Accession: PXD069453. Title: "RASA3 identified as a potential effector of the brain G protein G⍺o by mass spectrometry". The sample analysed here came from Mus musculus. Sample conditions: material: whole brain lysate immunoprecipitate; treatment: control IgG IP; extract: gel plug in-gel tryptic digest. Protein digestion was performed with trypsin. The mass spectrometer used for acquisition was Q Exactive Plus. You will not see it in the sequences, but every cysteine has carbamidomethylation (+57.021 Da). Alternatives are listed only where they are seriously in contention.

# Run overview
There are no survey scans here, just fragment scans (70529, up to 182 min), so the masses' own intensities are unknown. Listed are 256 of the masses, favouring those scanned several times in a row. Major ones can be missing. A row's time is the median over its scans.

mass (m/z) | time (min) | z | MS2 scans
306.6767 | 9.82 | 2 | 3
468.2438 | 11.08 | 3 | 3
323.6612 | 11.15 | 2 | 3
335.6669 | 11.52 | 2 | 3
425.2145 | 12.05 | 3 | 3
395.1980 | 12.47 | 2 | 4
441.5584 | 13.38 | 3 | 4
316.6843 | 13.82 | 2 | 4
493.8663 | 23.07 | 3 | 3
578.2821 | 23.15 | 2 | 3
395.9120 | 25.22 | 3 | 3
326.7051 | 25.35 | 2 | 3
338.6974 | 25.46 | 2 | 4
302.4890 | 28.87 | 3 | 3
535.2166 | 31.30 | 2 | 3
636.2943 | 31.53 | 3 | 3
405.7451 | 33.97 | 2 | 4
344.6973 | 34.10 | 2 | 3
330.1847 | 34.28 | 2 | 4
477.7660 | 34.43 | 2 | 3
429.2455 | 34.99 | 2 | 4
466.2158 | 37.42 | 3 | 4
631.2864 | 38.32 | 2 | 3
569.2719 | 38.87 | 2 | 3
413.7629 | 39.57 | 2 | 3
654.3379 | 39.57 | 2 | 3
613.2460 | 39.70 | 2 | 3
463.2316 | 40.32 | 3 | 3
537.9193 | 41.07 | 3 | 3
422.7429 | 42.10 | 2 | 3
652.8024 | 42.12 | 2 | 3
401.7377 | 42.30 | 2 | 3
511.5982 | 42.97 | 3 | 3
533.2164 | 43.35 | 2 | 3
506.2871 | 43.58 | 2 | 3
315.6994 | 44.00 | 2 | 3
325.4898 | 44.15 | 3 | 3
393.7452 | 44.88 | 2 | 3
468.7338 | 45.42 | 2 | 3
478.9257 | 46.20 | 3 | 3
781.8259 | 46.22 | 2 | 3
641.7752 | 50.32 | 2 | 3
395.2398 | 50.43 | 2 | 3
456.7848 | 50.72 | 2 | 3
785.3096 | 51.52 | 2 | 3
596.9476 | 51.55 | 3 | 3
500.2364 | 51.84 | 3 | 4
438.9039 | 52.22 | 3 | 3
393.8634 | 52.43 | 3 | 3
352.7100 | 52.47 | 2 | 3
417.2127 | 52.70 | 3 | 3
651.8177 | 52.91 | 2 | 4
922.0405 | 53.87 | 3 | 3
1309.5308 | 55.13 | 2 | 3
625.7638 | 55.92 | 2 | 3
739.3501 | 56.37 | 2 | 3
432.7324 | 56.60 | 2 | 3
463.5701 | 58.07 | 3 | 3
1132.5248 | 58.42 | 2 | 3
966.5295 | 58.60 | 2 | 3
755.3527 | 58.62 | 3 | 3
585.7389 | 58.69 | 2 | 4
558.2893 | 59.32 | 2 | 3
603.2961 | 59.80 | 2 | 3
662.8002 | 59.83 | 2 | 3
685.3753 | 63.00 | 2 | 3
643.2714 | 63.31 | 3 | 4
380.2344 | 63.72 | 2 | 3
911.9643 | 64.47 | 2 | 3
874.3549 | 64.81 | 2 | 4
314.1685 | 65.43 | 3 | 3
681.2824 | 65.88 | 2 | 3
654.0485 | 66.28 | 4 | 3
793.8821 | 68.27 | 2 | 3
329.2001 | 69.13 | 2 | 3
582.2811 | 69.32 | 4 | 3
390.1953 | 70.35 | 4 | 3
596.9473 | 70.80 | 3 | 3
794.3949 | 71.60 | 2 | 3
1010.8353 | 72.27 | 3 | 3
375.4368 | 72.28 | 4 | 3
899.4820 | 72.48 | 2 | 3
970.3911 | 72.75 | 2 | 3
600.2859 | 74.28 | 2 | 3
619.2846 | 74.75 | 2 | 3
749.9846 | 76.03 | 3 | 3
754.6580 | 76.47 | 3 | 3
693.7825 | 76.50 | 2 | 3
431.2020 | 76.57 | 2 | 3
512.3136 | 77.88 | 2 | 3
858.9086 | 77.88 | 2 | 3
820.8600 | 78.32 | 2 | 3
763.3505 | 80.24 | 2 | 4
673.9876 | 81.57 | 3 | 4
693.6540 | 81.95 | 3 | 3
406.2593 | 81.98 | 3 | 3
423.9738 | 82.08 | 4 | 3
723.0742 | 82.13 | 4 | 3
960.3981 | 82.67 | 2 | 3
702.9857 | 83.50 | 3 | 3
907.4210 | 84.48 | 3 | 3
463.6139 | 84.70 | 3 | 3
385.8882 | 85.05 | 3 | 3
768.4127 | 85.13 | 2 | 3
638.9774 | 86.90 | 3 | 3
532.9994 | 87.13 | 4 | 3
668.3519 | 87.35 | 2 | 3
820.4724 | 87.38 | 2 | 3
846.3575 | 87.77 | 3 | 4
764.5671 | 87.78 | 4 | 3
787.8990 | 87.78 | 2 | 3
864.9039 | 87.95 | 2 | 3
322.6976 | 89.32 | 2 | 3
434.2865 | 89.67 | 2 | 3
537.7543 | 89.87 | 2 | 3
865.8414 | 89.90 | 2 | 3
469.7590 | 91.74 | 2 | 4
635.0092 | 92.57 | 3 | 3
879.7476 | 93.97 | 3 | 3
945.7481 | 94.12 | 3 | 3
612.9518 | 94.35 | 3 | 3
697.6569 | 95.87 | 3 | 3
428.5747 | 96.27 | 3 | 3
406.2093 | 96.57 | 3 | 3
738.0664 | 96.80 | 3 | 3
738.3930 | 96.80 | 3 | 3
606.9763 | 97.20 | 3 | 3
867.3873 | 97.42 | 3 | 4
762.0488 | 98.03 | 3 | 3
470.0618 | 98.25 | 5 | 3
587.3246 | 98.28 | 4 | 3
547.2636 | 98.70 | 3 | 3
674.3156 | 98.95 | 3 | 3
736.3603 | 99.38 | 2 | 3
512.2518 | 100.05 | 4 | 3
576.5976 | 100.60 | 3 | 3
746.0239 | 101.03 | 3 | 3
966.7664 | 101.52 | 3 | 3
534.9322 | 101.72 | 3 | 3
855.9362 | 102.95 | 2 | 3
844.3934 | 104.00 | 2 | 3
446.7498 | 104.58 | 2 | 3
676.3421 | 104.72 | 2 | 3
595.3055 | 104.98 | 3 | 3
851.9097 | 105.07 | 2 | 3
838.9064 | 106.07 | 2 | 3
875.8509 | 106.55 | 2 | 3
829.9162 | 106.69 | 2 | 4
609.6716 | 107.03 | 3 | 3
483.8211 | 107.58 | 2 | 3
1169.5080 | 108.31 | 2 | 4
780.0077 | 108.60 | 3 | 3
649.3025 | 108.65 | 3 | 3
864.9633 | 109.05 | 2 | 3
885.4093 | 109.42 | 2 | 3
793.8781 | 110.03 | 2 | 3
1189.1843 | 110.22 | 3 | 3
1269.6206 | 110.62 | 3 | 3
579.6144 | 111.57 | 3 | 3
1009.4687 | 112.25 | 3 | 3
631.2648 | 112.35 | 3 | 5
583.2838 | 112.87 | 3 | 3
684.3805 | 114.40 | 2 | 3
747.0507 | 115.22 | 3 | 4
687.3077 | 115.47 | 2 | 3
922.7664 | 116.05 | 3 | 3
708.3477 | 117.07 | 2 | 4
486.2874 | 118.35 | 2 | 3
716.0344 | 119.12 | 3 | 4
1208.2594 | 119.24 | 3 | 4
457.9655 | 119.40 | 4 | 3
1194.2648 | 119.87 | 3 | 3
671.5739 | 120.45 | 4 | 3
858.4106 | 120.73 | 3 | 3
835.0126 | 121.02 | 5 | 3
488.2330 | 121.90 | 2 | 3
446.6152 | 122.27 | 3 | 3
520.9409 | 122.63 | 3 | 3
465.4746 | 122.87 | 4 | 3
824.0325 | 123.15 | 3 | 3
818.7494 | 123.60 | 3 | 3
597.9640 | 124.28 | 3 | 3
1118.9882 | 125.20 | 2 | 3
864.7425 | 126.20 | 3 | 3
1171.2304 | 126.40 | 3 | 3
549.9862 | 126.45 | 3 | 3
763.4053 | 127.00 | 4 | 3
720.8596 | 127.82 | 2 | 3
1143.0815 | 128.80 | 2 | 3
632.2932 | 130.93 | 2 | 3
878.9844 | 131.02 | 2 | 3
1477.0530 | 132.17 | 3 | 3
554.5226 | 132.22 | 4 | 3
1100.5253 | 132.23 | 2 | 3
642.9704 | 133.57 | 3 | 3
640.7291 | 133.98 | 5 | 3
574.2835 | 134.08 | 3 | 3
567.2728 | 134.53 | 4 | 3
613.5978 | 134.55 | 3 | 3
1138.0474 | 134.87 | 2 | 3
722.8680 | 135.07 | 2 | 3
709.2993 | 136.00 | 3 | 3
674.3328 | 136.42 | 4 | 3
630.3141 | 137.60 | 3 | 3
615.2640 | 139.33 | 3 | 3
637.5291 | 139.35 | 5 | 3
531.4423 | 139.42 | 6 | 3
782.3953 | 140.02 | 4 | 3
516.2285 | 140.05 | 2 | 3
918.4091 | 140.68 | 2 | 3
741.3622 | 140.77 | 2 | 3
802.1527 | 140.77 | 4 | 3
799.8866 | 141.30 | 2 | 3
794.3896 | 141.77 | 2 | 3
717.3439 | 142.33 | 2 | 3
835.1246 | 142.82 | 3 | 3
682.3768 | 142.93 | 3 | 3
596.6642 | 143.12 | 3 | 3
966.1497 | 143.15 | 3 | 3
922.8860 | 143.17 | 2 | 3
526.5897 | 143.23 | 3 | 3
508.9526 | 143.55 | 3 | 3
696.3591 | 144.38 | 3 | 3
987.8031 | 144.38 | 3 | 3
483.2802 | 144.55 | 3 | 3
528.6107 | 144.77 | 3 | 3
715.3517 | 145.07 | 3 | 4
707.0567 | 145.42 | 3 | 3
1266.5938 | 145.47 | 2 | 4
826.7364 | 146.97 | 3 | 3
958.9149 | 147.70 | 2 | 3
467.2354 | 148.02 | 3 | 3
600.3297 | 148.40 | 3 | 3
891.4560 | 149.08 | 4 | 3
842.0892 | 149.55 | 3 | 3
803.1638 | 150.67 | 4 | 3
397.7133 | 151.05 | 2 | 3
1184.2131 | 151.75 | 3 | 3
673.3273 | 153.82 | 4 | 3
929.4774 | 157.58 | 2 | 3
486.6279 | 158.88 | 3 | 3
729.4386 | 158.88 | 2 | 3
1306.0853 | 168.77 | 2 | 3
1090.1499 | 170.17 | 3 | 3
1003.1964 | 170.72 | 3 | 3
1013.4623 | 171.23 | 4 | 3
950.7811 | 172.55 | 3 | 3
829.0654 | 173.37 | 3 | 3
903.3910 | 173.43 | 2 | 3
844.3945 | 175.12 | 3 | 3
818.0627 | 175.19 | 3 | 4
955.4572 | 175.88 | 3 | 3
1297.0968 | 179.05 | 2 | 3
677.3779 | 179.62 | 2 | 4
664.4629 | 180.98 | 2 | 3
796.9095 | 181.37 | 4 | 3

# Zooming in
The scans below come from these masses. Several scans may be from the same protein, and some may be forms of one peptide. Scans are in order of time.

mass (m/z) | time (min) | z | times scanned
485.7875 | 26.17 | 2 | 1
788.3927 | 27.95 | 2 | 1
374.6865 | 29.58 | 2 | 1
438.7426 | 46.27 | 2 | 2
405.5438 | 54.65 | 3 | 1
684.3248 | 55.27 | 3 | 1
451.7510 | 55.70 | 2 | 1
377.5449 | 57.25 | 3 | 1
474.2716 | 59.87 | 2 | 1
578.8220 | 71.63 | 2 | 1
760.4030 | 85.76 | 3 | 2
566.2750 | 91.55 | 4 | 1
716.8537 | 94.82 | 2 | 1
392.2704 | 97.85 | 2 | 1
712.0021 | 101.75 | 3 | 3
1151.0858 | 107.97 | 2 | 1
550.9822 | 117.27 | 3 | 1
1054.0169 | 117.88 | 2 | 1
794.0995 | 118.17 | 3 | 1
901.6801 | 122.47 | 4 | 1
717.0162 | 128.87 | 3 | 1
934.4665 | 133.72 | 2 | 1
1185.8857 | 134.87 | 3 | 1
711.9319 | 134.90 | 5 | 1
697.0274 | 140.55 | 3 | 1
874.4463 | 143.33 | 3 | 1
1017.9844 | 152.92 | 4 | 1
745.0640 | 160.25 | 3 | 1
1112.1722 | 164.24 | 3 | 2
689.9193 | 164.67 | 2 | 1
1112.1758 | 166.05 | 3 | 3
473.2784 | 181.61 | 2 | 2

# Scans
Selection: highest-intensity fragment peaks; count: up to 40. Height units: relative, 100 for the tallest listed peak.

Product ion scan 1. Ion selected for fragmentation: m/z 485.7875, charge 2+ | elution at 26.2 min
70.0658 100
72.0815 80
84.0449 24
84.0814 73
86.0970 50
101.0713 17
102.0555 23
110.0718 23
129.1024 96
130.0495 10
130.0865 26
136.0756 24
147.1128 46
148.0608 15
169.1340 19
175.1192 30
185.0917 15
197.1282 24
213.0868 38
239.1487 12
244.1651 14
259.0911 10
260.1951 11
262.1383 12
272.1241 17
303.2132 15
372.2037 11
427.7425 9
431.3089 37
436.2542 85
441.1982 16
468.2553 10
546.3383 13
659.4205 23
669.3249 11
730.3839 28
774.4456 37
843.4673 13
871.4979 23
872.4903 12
Call: VPDLDKRK
Confidence: 0.99
Protein: Gamma-aminobutyric acid receptor-associated protein-like 1 (Gabarapl1, Q8R3R8)
Peak annotations:
  70.07 immonium P
  72.08 immonium V
  84.08 immonium K-NH3
  86.10 immonium L/I
  129.10 y1-H2O
  130.09 y1-NH3
  147.11 y1
  169.13 a2
  185.09 int PD-CO
  197.13 b2
  213.09 int PD
  303.21 y2
  427.74 y7-NH3^2
  431.31 y3
  436.25 y7^2
  441.20 int PDLD
  546.34 y4
  659.42 y5
  774.45 y6
  871.50 y7

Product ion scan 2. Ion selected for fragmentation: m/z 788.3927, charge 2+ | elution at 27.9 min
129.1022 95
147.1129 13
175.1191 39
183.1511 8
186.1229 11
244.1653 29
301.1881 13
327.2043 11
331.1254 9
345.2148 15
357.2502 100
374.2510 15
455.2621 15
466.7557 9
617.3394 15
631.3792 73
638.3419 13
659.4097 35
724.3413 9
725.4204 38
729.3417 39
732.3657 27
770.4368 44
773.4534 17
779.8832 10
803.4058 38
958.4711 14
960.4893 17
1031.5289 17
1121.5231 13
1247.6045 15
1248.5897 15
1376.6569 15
Call: KAESEAGERYPGGPK
Confidence: 0.99
Protein: Sorbin and SH3 domain containing 1 (Sorbs1, A0A668KL65)
Peak annotations:
  129.10 y1-H2O
  147.11 y1
  244.17 y2
  301.19 y3
  455.26 y5
  724.34 y14^2
  779.88 p-NH3^2
  958.47 b9
  960.49 y9
  1031.53 y10
  1121.52 b10
  1247.60 y12
  1376.66 y13

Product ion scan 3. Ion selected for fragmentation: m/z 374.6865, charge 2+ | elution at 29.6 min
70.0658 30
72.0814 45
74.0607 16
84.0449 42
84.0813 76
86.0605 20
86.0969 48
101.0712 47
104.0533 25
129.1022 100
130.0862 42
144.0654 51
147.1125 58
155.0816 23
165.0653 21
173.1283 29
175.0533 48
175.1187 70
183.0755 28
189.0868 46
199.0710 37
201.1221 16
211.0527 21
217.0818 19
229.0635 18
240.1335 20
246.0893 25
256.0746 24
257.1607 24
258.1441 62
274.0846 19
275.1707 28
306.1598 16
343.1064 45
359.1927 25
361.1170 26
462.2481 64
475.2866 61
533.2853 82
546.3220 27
Call: (+42.01)-TGCIGAK
Confidence: 0.90
Protein: Large ribosomal subunit protein uL5 (Rpl11, Q9CXW4)
Peak annotations:
  74.06 immonium T
  84.08 immonium K-NH3
  86.10 immonium L/I
  129.10 y1-H2O
  130.09 y1-NH3
  144.07 b1
  147.11 y1
  183.08 b2-H2O
  201.12 y2-NH3
  257.16 y3-H2O
  258.14 y3-NH3
  275.17 y3
  343.11 b3-H2O
  361.12 b3

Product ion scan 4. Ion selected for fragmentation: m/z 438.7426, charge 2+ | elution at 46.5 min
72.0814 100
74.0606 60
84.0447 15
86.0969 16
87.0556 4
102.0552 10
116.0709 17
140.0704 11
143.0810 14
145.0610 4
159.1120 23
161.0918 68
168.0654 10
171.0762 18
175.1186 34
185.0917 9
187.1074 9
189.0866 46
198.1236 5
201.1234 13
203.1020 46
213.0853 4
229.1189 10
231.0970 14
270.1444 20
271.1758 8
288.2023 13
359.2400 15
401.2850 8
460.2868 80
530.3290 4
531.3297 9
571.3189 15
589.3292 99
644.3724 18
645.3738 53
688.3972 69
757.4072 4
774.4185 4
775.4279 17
Call: TSVETALR
Confidence: 0.99
Protein: F-actin-capping protein subunit alpha-2 (Capza2, P47754)
Peak annotations:
  72.08 immonium V
  74.06 a1
  84.04 immonium E-H2O
  86.10 immonium L/I
  102.06 immonium E
  159.11 int SV-CO
  161.09 a2
  171.08 b2-H2O
  175.12 y1
  187.11 int SV
  189.09 b2
  201.12 int VE-CO
  203.10 int ET-CO
  213.09 int ET-H2O
  229.12 int VE
  231.10 int ET
  270.14 b3-H2O
  271.18 y2-NH3
  288.20 y2
  359.24 y3
  460.29 y4
  571.32 y5-H2O
  589.33 y5
  688.40 y6
  775.43 y7

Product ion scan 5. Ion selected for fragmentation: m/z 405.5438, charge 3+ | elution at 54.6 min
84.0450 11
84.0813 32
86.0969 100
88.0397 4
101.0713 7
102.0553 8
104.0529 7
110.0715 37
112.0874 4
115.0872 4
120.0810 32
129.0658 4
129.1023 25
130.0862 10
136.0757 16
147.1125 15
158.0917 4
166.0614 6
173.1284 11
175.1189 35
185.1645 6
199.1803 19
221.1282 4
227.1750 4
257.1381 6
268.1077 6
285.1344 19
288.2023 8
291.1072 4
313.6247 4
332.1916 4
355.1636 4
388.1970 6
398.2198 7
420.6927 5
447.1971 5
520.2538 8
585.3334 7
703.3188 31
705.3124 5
Call: LLFHPNCGQK isolated at M+1
Confidence: 0.99
Protein: Neuralized-like protein 4 (Neurl4, Q5NCX5)
Peak annotations:
  84.05 immonium Q-NH3
  84.08 immonium K-NH3
  86.10 immonium L/I
  101.07 immonium Q
  110.07 immonium H
  120.08 immonium F
  129.10 y1-H2O
  130.09 y1-NH3
  147.11 y1
  199.18 a2
  227.18 b2
  257.14 int FH-CO
  285.13 int FH
  332.19 y3
  398.22 int LFH
  420.69 y7^2
  703.32 y6

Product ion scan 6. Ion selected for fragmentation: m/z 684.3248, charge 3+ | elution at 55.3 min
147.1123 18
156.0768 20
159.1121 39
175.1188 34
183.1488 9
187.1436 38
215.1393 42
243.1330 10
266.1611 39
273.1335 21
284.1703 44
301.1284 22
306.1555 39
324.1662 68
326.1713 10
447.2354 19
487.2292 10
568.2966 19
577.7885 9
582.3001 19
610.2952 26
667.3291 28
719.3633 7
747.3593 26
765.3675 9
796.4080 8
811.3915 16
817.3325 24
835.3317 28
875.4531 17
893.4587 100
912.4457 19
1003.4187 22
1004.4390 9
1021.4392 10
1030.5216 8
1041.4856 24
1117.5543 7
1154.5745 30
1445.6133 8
Call: SVHYCSTVSHPLDFHHK
Confidence: 0.99
Protein: Sorbin and SH3 domain containing 1 (Sorbs1, A0A668KL65)
Peak annotations:
  147.11 y1
  159.11 a2
  266.16 y2-H2O
  273.13 int HY-CO
  284.17 y2
  301.13 int HY
  306.16 b3-H2O
  324.17 b3
  326.17 int PLD
  447.24 y7^2
  487.23 b4
  568.30 y4
  610.30 int PLDFH
  747.36 int PLDFHH
  796.41 y6
  817.33 b7-H2O
  835.33 b7
  875.45 y7-H2O
  893.46 y7
  1003.42 b9-H2O
  1021.44 b9
  1030.52 y8
  1117.55 y9

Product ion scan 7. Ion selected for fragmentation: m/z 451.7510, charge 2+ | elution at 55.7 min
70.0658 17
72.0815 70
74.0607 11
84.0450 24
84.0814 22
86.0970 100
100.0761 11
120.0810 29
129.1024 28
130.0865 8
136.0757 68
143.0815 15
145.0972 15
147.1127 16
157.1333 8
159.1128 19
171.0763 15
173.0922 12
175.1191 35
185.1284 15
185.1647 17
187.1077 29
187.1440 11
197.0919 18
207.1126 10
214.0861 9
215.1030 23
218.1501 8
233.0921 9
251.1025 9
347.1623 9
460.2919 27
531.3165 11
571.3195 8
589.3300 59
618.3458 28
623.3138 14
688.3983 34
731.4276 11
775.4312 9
Compared with scan 4, this peptide measures about 26.02 Da heavier. Recurring here: scan 4's y1, y4, y5, y6 and y7. Moved by the same mass: scan 4's b2 to 215.10.
Call: (+26.02)-TSVETALR
Confidence: 0.85
Protein: F-actin-capping protein subunit alpha-2 (Capza2, P47754)
Peak annotations:
  72.08 immonium V
  74.06 immonium T
  84.05 immonium E-H2O
  86.10 immonium L/I
  100.08 a1
  145.10 int TA-CO
  157.13 int AL-CO
  173.09 int TA
  175.12 y1
  185.13 int AL
  187.11 a2
  197.09 b2-H2O
  215.10 b2
  460.29 y4
  571.32 y5-H2O
  589.33 y5
  688.40 y6
  775.43 y7

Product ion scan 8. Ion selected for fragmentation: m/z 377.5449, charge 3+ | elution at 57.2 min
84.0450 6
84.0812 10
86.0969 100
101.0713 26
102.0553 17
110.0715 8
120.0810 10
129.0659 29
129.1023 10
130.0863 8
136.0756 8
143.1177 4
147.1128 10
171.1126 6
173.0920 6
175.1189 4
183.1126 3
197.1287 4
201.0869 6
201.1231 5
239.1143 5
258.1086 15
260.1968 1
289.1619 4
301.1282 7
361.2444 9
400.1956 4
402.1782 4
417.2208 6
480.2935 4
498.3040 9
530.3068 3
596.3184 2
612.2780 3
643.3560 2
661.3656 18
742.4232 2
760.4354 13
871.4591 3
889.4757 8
Call: LGAEVYHTLK
Confidence: 0.99
Protein: Gamma-enolase (Eno2, P17183)
Peak annotations:
  84.05 immonium E-H2O
  84.08 immonium K-NH3
  86.10 immonium L/I
  101.07 int GA-CO
  102.06 immonium E
  110.07 immonium H
  129.07 int GA
  129.10 y1-H2O
  130.09 y1-NH3
  136.08 immonium Y
  143.12 a2
  147.11 y1
  171.11 b2
  173.09 int AE-CO
  201.09 int AE
  239.11 int HT
  258.11 int GAE
  260.20 y2
  301.13 int YH
  361.24 y3
  400.20 int VYH
  402.18 int YHT
  480.29 y4-H2O
  498.30 y4
  643.36 y5-H2O
  661.37 y5
  742.42 y6-H2O
  760.44 y6
  871.46 y7-H2O
  889.48 y7

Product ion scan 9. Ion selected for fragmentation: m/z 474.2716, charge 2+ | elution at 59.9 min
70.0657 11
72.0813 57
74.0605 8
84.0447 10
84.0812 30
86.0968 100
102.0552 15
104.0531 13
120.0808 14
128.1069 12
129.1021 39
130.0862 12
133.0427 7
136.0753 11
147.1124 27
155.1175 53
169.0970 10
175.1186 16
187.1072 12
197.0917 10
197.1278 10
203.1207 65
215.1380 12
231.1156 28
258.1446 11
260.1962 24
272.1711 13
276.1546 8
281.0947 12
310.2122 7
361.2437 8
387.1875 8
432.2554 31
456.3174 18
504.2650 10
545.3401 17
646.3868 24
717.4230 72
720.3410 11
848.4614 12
Call: VMATIGVTR
Confidence: 0.99
Protein: Protein phosphatase 1H (Ppm1h, Q3UYC0) (or a close relative)
Peak annotations:
  72.08 immonium V
  74.06 immonium T
  86.10 immonium L/I
  104.05 immonium M
  175.12 y1
  197.13 int TI-H2O
  203.12 a2
  215.14 int TI
  231.12 b2
  258.14 int GVT
  432.26 y4
  545.34 y5
  646.39 y6
  717.42 y7
  848.46 y8

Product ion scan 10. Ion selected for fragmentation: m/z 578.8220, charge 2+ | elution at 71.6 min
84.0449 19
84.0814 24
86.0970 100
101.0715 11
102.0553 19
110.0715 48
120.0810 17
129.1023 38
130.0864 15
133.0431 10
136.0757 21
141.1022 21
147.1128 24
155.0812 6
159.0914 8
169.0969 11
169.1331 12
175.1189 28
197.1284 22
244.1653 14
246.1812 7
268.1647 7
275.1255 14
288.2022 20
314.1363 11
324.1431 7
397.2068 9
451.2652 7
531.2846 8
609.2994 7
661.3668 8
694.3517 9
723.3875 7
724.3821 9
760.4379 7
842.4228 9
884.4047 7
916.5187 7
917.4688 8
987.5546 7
Compared with scan 8, this peptide measures about 26.02 Da heavier. Shared peaks include that scan's y1, y5 and y6. Shifted by that mass: scan 8's b2 to 197.13.
Call: (+26.02)-LGAEVYHTLK
Confidence: 0.85
Protein: Gamma-enolase (Eno2, P17183)
Peak annotations:
  84.04 immonium E-H2O
  84.08 immonium K-NH3
  86.10 immonium L/I
  102.06 immonium E
  110.07 immonium H
  129.10 y1-H2O
  130.09 y1-NH3
  136.08 immonium Y
  147.11 y1
  169.13 a2
  197.13 b2
  268.16 b3
  397.21 b4
  661.37 y5
  760.44 y6

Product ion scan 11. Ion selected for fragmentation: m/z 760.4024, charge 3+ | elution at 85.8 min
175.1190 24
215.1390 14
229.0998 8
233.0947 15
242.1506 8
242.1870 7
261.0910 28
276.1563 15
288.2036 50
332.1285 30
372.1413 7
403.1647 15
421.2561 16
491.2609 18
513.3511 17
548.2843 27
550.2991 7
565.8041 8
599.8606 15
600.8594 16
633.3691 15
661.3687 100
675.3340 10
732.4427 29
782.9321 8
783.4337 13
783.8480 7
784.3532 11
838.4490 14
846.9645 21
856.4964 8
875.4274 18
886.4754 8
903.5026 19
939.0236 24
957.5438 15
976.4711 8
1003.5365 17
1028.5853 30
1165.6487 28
Call: AAMEALQSQALHATSQQPLRK
Confidence: 0.99
Protein: Septin-8 (Septin8, Q8CHH9)
Peak annotations:
  332.13 int AME
  403.16 b4
  513.35 y4
  782.93 y14^2
  783.43 y14^2 isotope
  838.45 y15-NH3^2
  846.96 y15^2
  856.50 y7
  903.50 y16^2
  939.02 y17^2
  957.54 y8
  1003.54 y18^2
  1028.59 y9
  1165.65 y10

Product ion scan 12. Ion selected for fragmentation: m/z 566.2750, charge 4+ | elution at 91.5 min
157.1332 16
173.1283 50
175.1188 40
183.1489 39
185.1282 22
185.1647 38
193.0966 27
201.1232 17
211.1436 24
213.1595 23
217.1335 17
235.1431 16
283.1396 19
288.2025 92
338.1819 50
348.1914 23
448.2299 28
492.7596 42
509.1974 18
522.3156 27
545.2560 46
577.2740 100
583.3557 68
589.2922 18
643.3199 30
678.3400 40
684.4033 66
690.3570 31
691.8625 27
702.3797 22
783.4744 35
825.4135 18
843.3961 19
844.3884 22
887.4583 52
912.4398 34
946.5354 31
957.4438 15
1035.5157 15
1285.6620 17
Call: KEATDPRPYEAENAIESWR
Confidence: 0.90
Protein: F-actin-capping protein subunit alpha-2 (Capza2, P47754)
Peak annotations:
  175.12 y1
  448.23 y3
  545.26 b5
  577.27 y4
  690.36 y5

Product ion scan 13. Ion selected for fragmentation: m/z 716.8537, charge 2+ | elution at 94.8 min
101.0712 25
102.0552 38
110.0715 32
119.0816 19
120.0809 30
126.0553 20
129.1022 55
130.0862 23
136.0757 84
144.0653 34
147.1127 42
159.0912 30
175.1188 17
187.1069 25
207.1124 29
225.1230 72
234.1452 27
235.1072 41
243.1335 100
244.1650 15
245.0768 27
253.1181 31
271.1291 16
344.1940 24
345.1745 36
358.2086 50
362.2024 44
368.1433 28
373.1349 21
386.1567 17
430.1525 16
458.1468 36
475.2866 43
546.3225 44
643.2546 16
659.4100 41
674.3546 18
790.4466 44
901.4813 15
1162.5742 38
Call: (+42.01)-EVDEQMLAIQSK
Confidence: 0.70
Protein: Tubulin beta-3 chain (Tubb3, Q9ERD7), if the peptide is right
Peak annotations:
  101.07 immonium Q
  102.06 immonium E
  129.10 y1-H2O
  130.09 y1-NH3
  144.07 a1
  147.11 y1
  234.15 y2
  243.13 a2
  245.08 int DE
  253.12 b2-H2O
  271.13 b2
  344.19 y3-H2O
  345.17 y3-NH3
  362.20 y3
  368.14 b3-H2O
  373.13 int DEQ
  386.16 b3
  475.29 y4
  546.32 y5
  643.25 b5
  659.41 y6
  790.45 y7
  901.48 y8-NH3
  1162.57 y10

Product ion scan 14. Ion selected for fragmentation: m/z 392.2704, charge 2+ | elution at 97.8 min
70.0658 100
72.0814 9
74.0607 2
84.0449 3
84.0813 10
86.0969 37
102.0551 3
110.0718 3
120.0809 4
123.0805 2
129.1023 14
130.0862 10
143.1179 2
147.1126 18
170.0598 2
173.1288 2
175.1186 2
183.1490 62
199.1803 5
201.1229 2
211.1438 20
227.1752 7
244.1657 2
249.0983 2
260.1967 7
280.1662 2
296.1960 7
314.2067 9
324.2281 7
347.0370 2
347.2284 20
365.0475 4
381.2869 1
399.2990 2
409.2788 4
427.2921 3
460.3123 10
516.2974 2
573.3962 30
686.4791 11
Call: (+26.02)-ALLISLK
Confidence: 0.30
Alternative assignments: (+26.02)-ALLLSLK (0.30); PLILTVK (0.20); LPLLSLK (0.05)
Protein: Vacuolar protein sorting-associated protein 45 (Vps45, P97390) (or a close relative), if the peptide is right
Peak annotations for the leading candidate:
  70.07 a1
  84.08 immonium K-NH3
  86.10 immonium L/I
  129.10 y1-H2O
  130.09 y1-NH3
  147.11 y1
  173.13 int IS-CO
  183.15 a2
  199.18 int LL-CO
  201.12 int IS
  211.14 b2
  227.18 int LL
  260.20 y2
  296.20 int LIS-H2O
  314.21 int LIS
  324.23 b3
  347.23 y3
  427.29 int LLIS
  460.31 y4
  573.40 y5
  686.48 y6

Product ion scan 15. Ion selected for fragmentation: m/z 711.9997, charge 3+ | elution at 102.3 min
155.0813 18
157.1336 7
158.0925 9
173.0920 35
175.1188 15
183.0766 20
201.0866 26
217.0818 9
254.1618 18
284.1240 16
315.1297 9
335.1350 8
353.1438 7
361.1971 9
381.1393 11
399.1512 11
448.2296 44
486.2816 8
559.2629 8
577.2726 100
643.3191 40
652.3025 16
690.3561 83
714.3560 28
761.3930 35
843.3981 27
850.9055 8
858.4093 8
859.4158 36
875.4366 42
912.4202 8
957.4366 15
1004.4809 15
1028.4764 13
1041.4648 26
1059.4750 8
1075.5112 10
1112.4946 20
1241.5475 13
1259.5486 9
Relative to scan 12, the neutral mass is about 128.09 Da lighter. The peaks in common include scan 12's y1, y3, y4 and y5.
Call: EATDPRPYEAENAIESWR
Confidence: 0.99
Protein: F-actin-capping protein subunit alpha-2 (Capza2, P47754)
Peak annotations:
  158.09 y1-NH3
  173.09 a2
  175.12 y1
  183.08 b2-H2O
  201.09 b2
  217.08 int TD
  254.16 int PR
  284.12 b3-H2O
  315.13 int AEN
  361.20 y2
  399.15 b4-H2O
  448.23 y3
  559.26 y4-H2O
  577.27 y4
  643.32 int PRPYE
  652.30 b6-H2O
  690.36 y5
  714.36 int PRPYEA
  761.39 y6
  850.91 y14-NH3^2
  858.41 y7-NH3
  859.42 y14^2
  875.44 y7
  912.42 b8-H2O
  1004.48 y8
  1041.46 b9-H2O
  1059.48 b9
  1075.51 y9
  1112.49 b10-H2O
  1241.55 b11-H2O
  1259.55 b11

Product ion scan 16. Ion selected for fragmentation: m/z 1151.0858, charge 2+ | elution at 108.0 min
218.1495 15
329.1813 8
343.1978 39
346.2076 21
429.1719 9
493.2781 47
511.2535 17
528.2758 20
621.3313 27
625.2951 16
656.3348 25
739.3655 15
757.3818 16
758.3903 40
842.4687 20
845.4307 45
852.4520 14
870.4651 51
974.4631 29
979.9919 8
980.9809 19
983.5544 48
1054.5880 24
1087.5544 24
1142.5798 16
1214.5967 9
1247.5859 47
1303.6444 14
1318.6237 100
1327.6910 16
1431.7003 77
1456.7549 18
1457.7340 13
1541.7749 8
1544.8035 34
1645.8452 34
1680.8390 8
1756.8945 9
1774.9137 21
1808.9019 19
Call: KVDGQQTIIACIESHQFQAK
Confidence: 0.99
Protein: F-actin-capping protein subunit alpha-2 (Capza2, P47754)
Peak annotations:
  218.15 y2
  329.18 y3-NH3
  343.20 b3
  346.21 y3
  429.17 int DGQQ
  493.28 y4
  511.25 b5-NH3
  528.28 b5
  621.33 y5
  656.33 b6
  739.37 b7-H2O
  757.38 b7
  758.39 y6
  842.47 a8
  845.43 y7
  852.45 b8-H2O
  870.47 b8
  974.46 y8
  979.99 y17^2
  983.55 b9
  1054.59 b10
  1087.55 y9
  1142.58 p-NH3^2
  1247.59 y10
  1318.62 y11
  1327.69 b12
  1431.70 y12
  1456.75 b13
  1544.80 y13
  1645.85 y14
  1680.84 b15
  1756.89 y15-NH3
  1808.90 b16

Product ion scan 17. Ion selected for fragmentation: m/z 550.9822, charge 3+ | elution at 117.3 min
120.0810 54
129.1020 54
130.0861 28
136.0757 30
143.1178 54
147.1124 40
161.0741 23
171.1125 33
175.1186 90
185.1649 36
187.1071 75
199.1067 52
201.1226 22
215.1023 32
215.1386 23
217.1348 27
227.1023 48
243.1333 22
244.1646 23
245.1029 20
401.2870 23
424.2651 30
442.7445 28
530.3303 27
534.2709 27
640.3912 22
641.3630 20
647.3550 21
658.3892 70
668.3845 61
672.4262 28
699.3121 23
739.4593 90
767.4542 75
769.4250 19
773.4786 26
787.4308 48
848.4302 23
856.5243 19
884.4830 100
Call: GPLRPFVPEQELLR
Confidence: 0.99
Protein: Alpha-tubulin N-acetyltransferase 1 (Atat1, Q8K341)
Peak annotations:
  120.08 immonium F
  175.12 y1
  199.11 int PE-CO
  215.14 int EL-CO
  227.10 int PE
  243.13 int EL
  401.29 y3
  424.27 b4
  442.74 y7^2
  530.33 y4
  640.39 a6
  641.36 y5-NH3
  658.39 y5
  668.38 b6
  739.46 a7
  767.45 b7
  769.43 y6-H2O
  787.43 y6
  884.48 y7

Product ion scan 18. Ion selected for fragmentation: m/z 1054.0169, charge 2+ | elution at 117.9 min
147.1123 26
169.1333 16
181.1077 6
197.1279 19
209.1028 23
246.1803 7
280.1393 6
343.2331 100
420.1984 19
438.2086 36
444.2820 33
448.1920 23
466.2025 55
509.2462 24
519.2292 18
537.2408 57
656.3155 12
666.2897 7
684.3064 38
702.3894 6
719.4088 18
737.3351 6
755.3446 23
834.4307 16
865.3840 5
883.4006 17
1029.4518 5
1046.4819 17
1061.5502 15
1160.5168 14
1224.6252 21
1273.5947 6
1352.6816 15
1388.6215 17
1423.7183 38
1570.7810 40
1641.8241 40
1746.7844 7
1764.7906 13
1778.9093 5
Call: EGAAHAFAQYNLDQFTPVK
Confidence: 0.99
Protein: F-actin-capping protein subunit alpha-2 (Capza2, P47754)
Peak annotations:
  147.11 y1
  169.13 int PV-CO
  181.11 int AH-CO
  197.13 int PV
  209.10 int AH
  246.18 y2
  280.14 int AAH
  343.23 y3
  438.21 a5
  444.28 y4
  448.19 b5-H2O
  466.20 b5
  509.25 a6
  519.23 b6-H2O
  537.24 b6
  656.32 a7
  666.29 b7-H2O
  684.31 b7
  702.39 y6-NH3
  719.41 y6
  737.34 b8-H2O
  755.34 b8
  834.43 y7
  865.38 b9-H2O
  883.40 b9
  1029.45 b10-NH3
  1061.55 y9
  1160.52 b11
  1224.63 y10
  1273.59 b12
  1352.68 y11
  1388.62 b13
  1423.72 y12
  1570.78 y13
  1641.82 y14
  1746.78 b16-H2O
  1764.79 b16

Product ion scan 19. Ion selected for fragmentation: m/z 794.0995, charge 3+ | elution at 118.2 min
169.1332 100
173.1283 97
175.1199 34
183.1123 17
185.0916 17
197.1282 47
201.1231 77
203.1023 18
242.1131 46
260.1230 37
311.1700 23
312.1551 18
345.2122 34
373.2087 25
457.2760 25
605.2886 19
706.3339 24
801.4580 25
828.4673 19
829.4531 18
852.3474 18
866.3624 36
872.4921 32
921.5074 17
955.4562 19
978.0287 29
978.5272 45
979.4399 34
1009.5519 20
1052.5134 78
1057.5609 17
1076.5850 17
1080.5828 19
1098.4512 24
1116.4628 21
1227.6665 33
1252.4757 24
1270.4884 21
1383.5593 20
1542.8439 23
Call: IDPVN(+0.98)GQITTIAVLDRESPNVK
Confidence: 0.40
Alternative assignments: IDPVNGQ(+0.98)ITTIAVLDRESPNVK (0.35); IDPVNGQITTIAVLDRESPNVK isolated at M+1 (0.05)
Protein: Cadherin-2 (Cdh2, P15116), if the peptide is right
Peak annotations for the leading candidate:
  201.12 a2
  311.17 int PNV
  312.16 int DPV
  457.28 y4
  828.47 y15^2
  829.45 y7
  978.53 y18^2
  1057.56 y9
  1076.59 y20^2
  1227.67 y11
  1542.84 y14

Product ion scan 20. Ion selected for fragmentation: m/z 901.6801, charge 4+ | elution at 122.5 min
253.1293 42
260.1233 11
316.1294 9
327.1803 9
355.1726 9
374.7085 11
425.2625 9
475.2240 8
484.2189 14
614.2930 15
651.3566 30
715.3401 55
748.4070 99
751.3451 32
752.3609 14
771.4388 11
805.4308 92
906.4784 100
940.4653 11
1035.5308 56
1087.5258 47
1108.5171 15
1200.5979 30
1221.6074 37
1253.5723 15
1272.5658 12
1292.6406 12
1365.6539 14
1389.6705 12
Call: LSEFHTPEDSQSCKPLGGPFPAWETGPPELHR
Confidence: 0.90
Protein: Sorbin and SH3 domain containing 1 (Sorbs1, A0A668KL65)
Peak annotations:
  316.13 int WE
  374.71 y6^2
  425.26 y3
  484.22 int PAWE
  614.29 b5
  651.36 y5
  715.34 b6
  748.41 y6
  805.43 y7
  906.48 y8
  1035.53 y9
  1221.61 y10
  1292.64 y11

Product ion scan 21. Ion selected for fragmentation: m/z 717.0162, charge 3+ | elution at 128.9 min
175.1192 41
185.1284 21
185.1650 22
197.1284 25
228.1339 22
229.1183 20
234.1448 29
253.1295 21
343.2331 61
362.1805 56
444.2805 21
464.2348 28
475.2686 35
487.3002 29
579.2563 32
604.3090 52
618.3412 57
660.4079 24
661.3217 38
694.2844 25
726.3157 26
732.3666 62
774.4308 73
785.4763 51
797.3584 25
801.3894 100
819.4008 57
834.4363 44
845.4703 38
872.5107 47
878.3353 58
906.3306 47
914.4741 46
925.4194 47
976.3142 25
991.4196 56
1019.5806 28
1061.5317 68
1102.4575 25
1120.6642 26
Call: no peptide assigned

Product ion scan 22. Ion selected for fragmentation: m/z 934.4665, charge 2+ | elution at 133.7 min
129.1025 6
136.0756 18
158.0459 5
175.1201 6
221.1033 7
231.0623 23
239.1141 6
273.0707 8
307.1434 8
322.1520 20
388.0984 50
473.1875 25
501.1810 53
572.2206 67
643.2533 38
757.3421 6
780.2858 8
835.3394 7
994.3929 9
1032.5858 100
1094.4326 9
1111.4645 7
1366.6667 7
Call: none found

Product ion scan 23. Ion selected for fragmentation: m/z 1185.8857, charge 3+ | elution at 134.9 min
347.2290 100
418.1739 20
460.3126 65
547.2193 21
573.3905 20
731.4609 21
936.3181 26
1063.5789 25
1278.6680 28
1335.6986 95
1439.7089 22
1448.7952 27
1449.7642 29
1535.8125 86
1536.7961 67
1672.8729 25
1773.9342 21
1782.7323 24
Call: KECENCDCLQGFQLTHSLGGGTGSGMGTLLISK
Confidence: 0.90
Protein: Tubulin beta-3 chain (Tubb3, Q9ERD7)
Peak annotations:
  347.23 y3
  418.17 b3
  460.31 y4
  547.22 b4
  573.39 y5
  731.46 y7
  936.32 b7
  1063.58 y11
  1278.67 y14
  1335.70 y15
  1439.71 y28-NH3^2
  1448.80 y16
  1535.81 y17
  1672.87 y18
  1773.93 y19
  1782.73 b14

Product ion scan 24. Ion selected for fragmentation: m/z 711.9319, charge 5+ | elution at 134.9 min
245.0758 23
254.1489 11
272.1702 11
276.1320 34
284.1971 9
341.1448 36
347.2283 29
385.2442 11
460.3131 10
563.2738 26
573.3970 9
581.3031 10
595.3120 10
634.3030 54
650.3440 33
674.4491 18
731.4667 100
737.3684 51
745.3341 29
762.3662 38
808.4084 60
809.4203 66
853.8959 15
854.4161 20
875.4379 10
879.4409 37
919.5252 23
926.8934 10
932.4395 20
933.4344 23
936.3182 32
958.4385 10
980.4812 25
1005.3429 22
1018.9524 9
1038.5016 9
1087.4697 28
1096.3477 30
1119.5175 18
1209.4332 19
Same neutral mass as scan 23, at another charge and at about the same time. The peaks in common include that scan's b7, y3, y4, y5 and y7.
Call: KECENCDCLQGFQLTHSLGGGTGSGMGTLLISK
Confidence: 0.90
Protein: Tubulin beta-3 chain (Tubb3, Q9ERD7)
Peak annotations:
  347.23 y3
  385.24 int GTLL
  460.31 y4
  573.40 y5
  674.45 y6
  731.47 y7
  919.53 y9
  936.32 b7
  1096.35 b8
  1209.43 b9

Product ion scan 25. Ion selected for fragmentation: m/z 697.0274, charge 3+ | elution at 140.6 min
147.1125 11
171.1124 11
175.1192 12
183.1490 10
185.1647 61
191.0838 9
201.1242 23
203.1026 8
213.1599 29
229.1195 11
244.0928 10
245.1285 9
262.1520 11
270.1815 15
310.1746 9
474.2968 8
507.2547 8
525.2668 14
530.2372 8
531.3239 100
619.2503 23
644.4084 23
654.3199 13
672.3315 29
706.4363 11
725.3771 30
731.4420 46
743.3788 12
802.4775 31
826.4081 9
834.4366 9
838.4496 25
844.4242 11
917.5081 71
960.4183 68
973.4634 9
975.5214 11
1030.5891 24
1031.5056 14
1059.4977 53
Call: SMERDPPFVLDASLGVISR
Confidence: 0.99
Protein: Phosphatidylinositol-3,5-bisphosphate 3-phosphatase MTMR2 (Mtmr2, Q9Z2D1)
Peak annotations:
  171.11 int LG
  175.12 y1
  185.16 int VL-CO
  191.08 a2
  201.12 int SL
  213.16 int VL
  229.12 int LD
  245.13 y2-NH3
  262.15 y2
  270.18 int LGV
  474.30 y4
  531.32 y5
  619.25 b5
  644.41 y6
  731.44 y7
  802.48 y8
  917.51 y9
  960.42 b8
  1030.59 y10
  1059.50 b9

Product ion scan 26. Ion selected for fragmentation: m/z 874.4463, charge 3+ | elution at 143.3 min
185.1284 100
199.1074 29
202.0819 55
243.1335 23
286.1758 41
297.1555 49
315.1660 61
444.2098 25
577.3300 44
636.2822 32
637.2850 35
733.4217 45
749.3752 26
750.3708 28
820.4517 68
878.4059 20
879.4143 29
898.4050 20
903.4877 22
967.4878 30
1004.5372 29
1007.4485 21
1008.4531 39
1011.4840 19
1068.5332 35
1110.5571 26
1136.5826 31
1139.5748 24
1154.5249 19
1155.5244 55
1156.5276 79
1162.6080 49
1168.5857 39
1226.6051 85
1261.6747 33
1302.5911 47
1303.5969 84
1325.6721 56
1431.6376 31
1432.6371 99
Call: LATPTYGDLNHLVSATM(+15.99)SGVTTSLR
Confidence: 0.90
Protein: Tubulin beta-3 chain (Tubb3, Q9ERD7)
Peak annotations:
  185.13 b2
  286.18 b3
  577.33 y5
  733.42 y7
  820.45 y8
  903.49 y9-CH4SO
  967.49 y9
  1004.54 y10-CH4SO
  1068.53 y10
  1136.58 y22-CH4SO^2
  1139.57 y11
  1162.61 y12-CH4SO
  1168.59 y22^2
  1226.61 y12
  1261.67 y13-CH4SO
  1325.67 y13
Probably mixed in: NSIEFFEEISDEASK (2+), giving b2 202.08, b3 315.17, b4 444.21, y6 636.28, y8 878.41, y9 1007.45, y10 1154.52

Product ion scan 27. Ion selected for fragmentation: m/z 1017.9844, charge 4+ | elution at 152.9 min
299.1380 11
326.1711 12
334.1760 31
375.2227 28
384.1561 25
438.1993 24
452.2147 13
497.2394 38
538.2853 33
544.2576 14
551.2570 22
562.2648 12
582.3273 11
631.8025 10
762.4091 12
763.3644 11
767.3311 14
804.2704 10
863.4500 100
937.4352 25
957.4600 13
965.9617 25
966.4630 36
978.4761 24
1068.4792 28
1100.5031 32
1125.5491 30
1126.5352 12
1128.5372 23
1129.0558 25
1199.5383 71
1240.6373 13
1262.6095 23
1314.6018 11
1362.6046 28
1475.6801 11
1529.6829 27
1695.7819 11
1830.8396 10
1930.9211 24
Call: LYYGLSEGEVAGHPAGPDPLDPTDLNGAHFDPEVYLDK
Confidence: 0.60
Protein: Vacuolar protein sorting-associated protein 51 homolog (Vps51, Q3UVL4), if the peptide is right
Peak annotations:
  326.17 int DPL
  334.18 int YGL
  375.22 y3
  384.16 int YYG
  438.20 int PAGPD
  497.24 b4
  538.29 y4
  631.80 y10^2
  863.45 y7
  957.46 y17-NH3^2
  965.96 y17^2
  966.46 y17^2 isotope
  978.48 y8
  1125.55 y9
  1128.54 y20^2
  1262.61 y10
  1930.92 y17

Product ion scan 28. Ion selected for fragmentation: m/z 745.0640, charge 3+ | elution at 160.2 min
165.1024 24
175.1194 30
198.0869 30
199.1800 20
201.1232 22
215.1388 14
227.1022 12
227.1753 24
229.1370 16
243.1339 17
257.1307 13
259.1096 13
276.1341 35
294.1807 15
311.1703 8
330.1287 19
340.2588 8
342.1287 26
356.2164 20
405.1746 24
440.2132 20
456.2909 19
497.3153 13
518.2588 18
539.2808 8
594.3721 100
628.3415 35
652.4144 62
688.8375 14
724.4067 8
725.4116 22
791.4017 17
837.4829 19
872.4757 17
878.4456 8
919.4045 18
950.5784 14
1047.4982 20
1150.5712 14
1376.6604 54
Call: FQELLLLPEDYFMPPPKR
Confidence: 0.99
Protein: Neuralized-like protein 4 (Neurl4, Q5NCX5)
Peak annotations:
  175.12 y1
  259.11 b2-NH3
  276.13 b2
  340.26 int LLL
  342.13 int PED
  356.22 int ELL
  405.17 b3
  497.32 y4
  518.26 b4
  594.37 y5
  688.84 y11^2
  725.41 y6
  872.48 y7
  1150.57 y9
  1376.66 y11

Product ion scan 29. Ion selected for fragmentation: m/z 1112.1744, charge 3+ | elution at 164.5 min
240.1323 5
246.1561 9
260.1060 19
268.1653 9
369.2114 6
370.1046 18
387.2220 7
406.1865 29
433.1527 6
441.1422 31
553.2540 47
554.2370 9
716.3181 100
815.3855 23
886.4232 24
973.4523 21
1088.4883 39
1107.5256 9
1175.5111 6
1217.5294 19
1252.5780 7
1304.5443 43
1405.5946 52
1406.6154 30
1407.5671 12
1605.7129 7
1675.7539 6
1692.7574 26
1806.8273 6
Call: ATLTADTSSSTAYMQLSSLTSEDSAVYFCAR
Confidence: 0.99
Protein: IgM heavy chain variable region (K7T988)
Peak annotations:
  246.16 y2
  260.11 int MQ
  268.17 b3-H2O
  369.21 b4-H2O
  387.22 b4
  406.19 y3
  433.15 int TSED
  553.25 y4
  716.32 y5
  815.39 y6
  886.42 y7
  973.45 y8
  1088.49 y9
  1107.53 b12
  1217.53 y10
  1252.58 b13-H2O
  1304.54 y11
  1405.59 y12
  1605.71 y14
  1675.75 y15-NH3
  1692.76 y15

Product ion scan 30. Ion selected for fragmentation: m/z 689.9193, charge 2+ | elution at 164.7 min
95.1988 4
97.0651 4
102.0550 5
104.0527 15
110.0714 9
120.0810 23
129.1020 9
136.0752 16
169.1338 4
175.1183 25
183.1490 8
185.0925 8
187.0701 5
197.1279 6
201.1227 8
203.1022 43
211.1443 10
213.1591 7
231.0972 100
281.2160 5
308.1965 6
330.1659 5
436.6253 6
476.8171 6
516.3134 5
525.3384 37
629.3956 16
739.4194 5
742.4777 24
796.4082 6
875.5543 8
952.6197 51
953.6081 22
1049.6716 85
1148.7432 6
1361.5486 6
Call: TEVPPLLLILDR
Confidence: 0.99
Protein: Vacuolar protein sorting-associated protein 45 (Vps45, P97390)
Peak annotations:
  102.06 immonium E
  169.13 int VP-CO
  175.12 y1
  183.15 int PL-CO
  197.13 int VP
  203.10 a2
  211.14 int PL
  231.10 b2
  308.20 int PPL
  330.17 b3
  476.82 y8^2
  516.31 y4
  525.34 y9^2
  629.40 y5
  742.48 y6
  952.62 y8
  1049.67 y9
  1148.74 y10

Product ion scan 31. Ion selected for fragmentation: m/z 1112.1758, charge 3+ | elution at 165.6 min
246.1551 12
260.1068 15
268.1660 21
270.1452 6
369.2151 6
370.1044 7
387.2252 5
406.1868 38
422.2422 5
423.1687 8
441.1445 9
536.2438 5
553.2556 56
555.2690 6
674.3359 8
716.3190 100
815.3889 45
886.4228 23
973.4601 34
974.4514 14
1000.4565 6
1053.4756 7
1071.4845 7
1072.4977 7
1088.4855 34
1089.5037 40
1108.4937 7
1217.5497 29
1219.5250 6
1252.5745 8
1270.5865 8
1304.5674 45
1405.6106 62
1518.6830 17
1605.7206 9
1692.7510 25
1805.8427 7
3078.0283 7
Same precursor as scan 29. Recurring here: scan 29's y6, y7, y8, y9, y11, y12, y14 and y15.
Call: ATLTADTSSSTAYMQLSSLTSEDSAVYFCAR
Confidence: 0.99
Protein: IgM heavy chain variable region (K7T988)
Peak annotations:
  246.16 y2
  260.11 int MQ
  268.17 b3-H2O
  369.22 b4-H2O
  387.23 b4
  406.19 y3
  423.17 int YMQ
  553.26 y4
  674.34 b7
  716.32 y5
  815.39 y6
  886.42 y7
  973.46 y8
  1088.49 y9
  1089.50 b12-H2O
  1252.57 b13-H2O
  1270.59 b13
  1304.57 y11
  1405.61 y12
  1518.68 y13
  1605.72 y14
  1692.75 y15
  1805.84 y16

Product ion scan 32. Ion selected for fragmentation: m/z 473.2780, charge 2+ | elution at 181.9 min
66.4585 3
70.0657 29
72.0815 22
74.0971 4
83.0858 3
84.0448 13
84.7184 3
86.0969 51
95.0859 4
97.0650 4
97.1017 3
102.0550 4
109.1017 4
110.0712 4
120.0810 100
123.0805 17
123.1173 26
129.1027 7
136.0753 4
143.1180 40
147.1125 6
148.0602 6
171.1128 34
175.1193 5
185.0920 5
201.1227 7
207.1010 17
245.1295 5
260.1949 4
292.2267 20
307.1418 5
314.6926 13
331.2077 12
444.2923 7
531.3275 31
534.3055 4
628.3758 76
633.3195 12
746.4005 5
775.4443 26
Call: unassigned

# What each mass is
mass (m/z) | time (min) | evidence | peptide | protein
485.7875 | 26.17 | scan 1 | VPDLDKRK | Gabarapl1
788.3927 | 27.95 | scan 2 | KAESEAGERYPGGPK | Sorbs1
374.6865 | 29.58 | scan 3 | (+42.01)-TGCIGAK | Rpl11
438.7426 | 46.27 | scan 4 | TSVETALR | Capza2
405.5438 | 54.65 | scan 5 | LLFHPNCGQK isolated at M+1 | Neurl4
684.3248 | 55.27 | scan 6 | SVHYCSTVSHPLDFHHK | Sorbs1
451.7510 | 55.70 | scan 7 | (+26.02)-TSVETALR | Capza2
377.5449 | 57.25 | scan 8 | LGAEVYHTLK | Eno2
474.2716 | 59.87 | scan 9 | VMATIGVTR | Ppm1h (or a close relative)
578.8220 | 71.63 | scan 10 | (+26.02)-LGAEVYHTLK | Eno2
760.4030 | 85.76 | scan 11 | AAMEALQSQALHATSQQPLRK | Septin8
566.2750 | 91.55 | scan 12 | KEATDPRPYEAENAIESWR | Capza2
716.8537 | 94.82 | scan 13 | (+42.01)-EVDEQMLAIQSK (uncertain) | Tubb3, if the peptide is right
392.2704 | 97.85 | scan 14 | (+26.02)-ALLISLK (only a guess) | Vps45 (or a close relative), if the peptide is right
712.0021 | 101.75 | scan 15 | EATDPRPYEAENAIESWR | Capza2
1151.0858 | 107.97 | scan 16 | KVDGQQTIIACIESHQFQAK | Capza2
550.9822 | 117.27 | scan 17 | GPLRPFVPEQELLR | Atat1
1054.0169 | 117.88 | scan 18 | EGAAHAFAQYNLDQFTPVK | Capza2
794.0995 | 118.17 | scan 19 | IDPVN(+0.98)GQITTIAVLDRESPNVK (only a guess) | Cdh2, if the peptide is right
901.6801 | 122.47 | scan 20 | LSEFHTPEDSQSCKPLGGPFPAWETGPPELHR | Sorbs1
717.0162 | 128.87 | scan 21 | no label | -
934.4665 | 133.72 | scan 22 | no label | -
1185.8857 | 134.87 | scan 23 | KECENCDCLQGFQLTHSLGGGTGSGMGTLLISK | Tubb3
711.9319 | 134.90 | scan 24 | KECENCDCLQGFQLTHSLGGGTGSGMGTLLISK | Tubb3
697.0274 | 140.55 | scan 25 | SMERDPPFVLDASLGVISR | Mtmr2
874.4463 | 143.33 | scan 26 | LATPTYGDLNHLVSATM(+15.99)SGVTTSLR | Tubb3
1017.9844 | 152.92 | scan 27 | LYYGLSEGEVAGHPAGPDPLDPTDLNGAHFDPEVYLDK (uncertain) | Vps51, if the peptide is right
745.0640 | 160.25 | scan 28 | FQELLLLPEDYFMPPPKR | Neurl4
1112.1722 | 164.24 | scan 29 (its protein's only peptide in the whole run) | ATLTADTSSSTAYMQLSSLTSEDSAVYFCAR | IgM heavy chain variable region (K7T988) (rests on one peptide)
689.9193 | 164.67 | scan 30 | TEVPPLLLILDR | Vps45
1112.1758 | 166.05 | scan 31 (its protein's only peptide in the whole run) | ATLTADTSSSTAYMQLSSLTSEDSAVYFCAR | IgM heavy chain variable region (K7T988) (rests on one peptide)
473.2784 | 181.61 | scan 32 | no label | -

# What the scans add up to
- Scans 2, 6 and 20: 3 peptides of Sorbin and SH3 domain containing 1 (Sorbs1, A0A668KL65). These scans cover residues 800-814, 836-867 and 896-912 of its 1005 residues.
- Scans 4, 7, 12, 15, 16 and 18: 5 peptides of F-actin-capping protein subunit alpha-2 (Capza2, P47754). These scans cover residues 48-66, 103-129 and 147-166 of its 286 residues.
- Scans 5 and 28: 2 peptides of Neuralized-like protein 4 (Neurl4, Q5NCX5). These scans cover residues 523-532 and 1347-1364 of its 1563 residues.
- Scans 23, 24 and 26: 2 peptides of Tubulin beta-3 chain (Tubb3, Q9ERD7). These scans cover residues 122-154 and 217-241 of its 450 residues. Scan 13 may belong here too.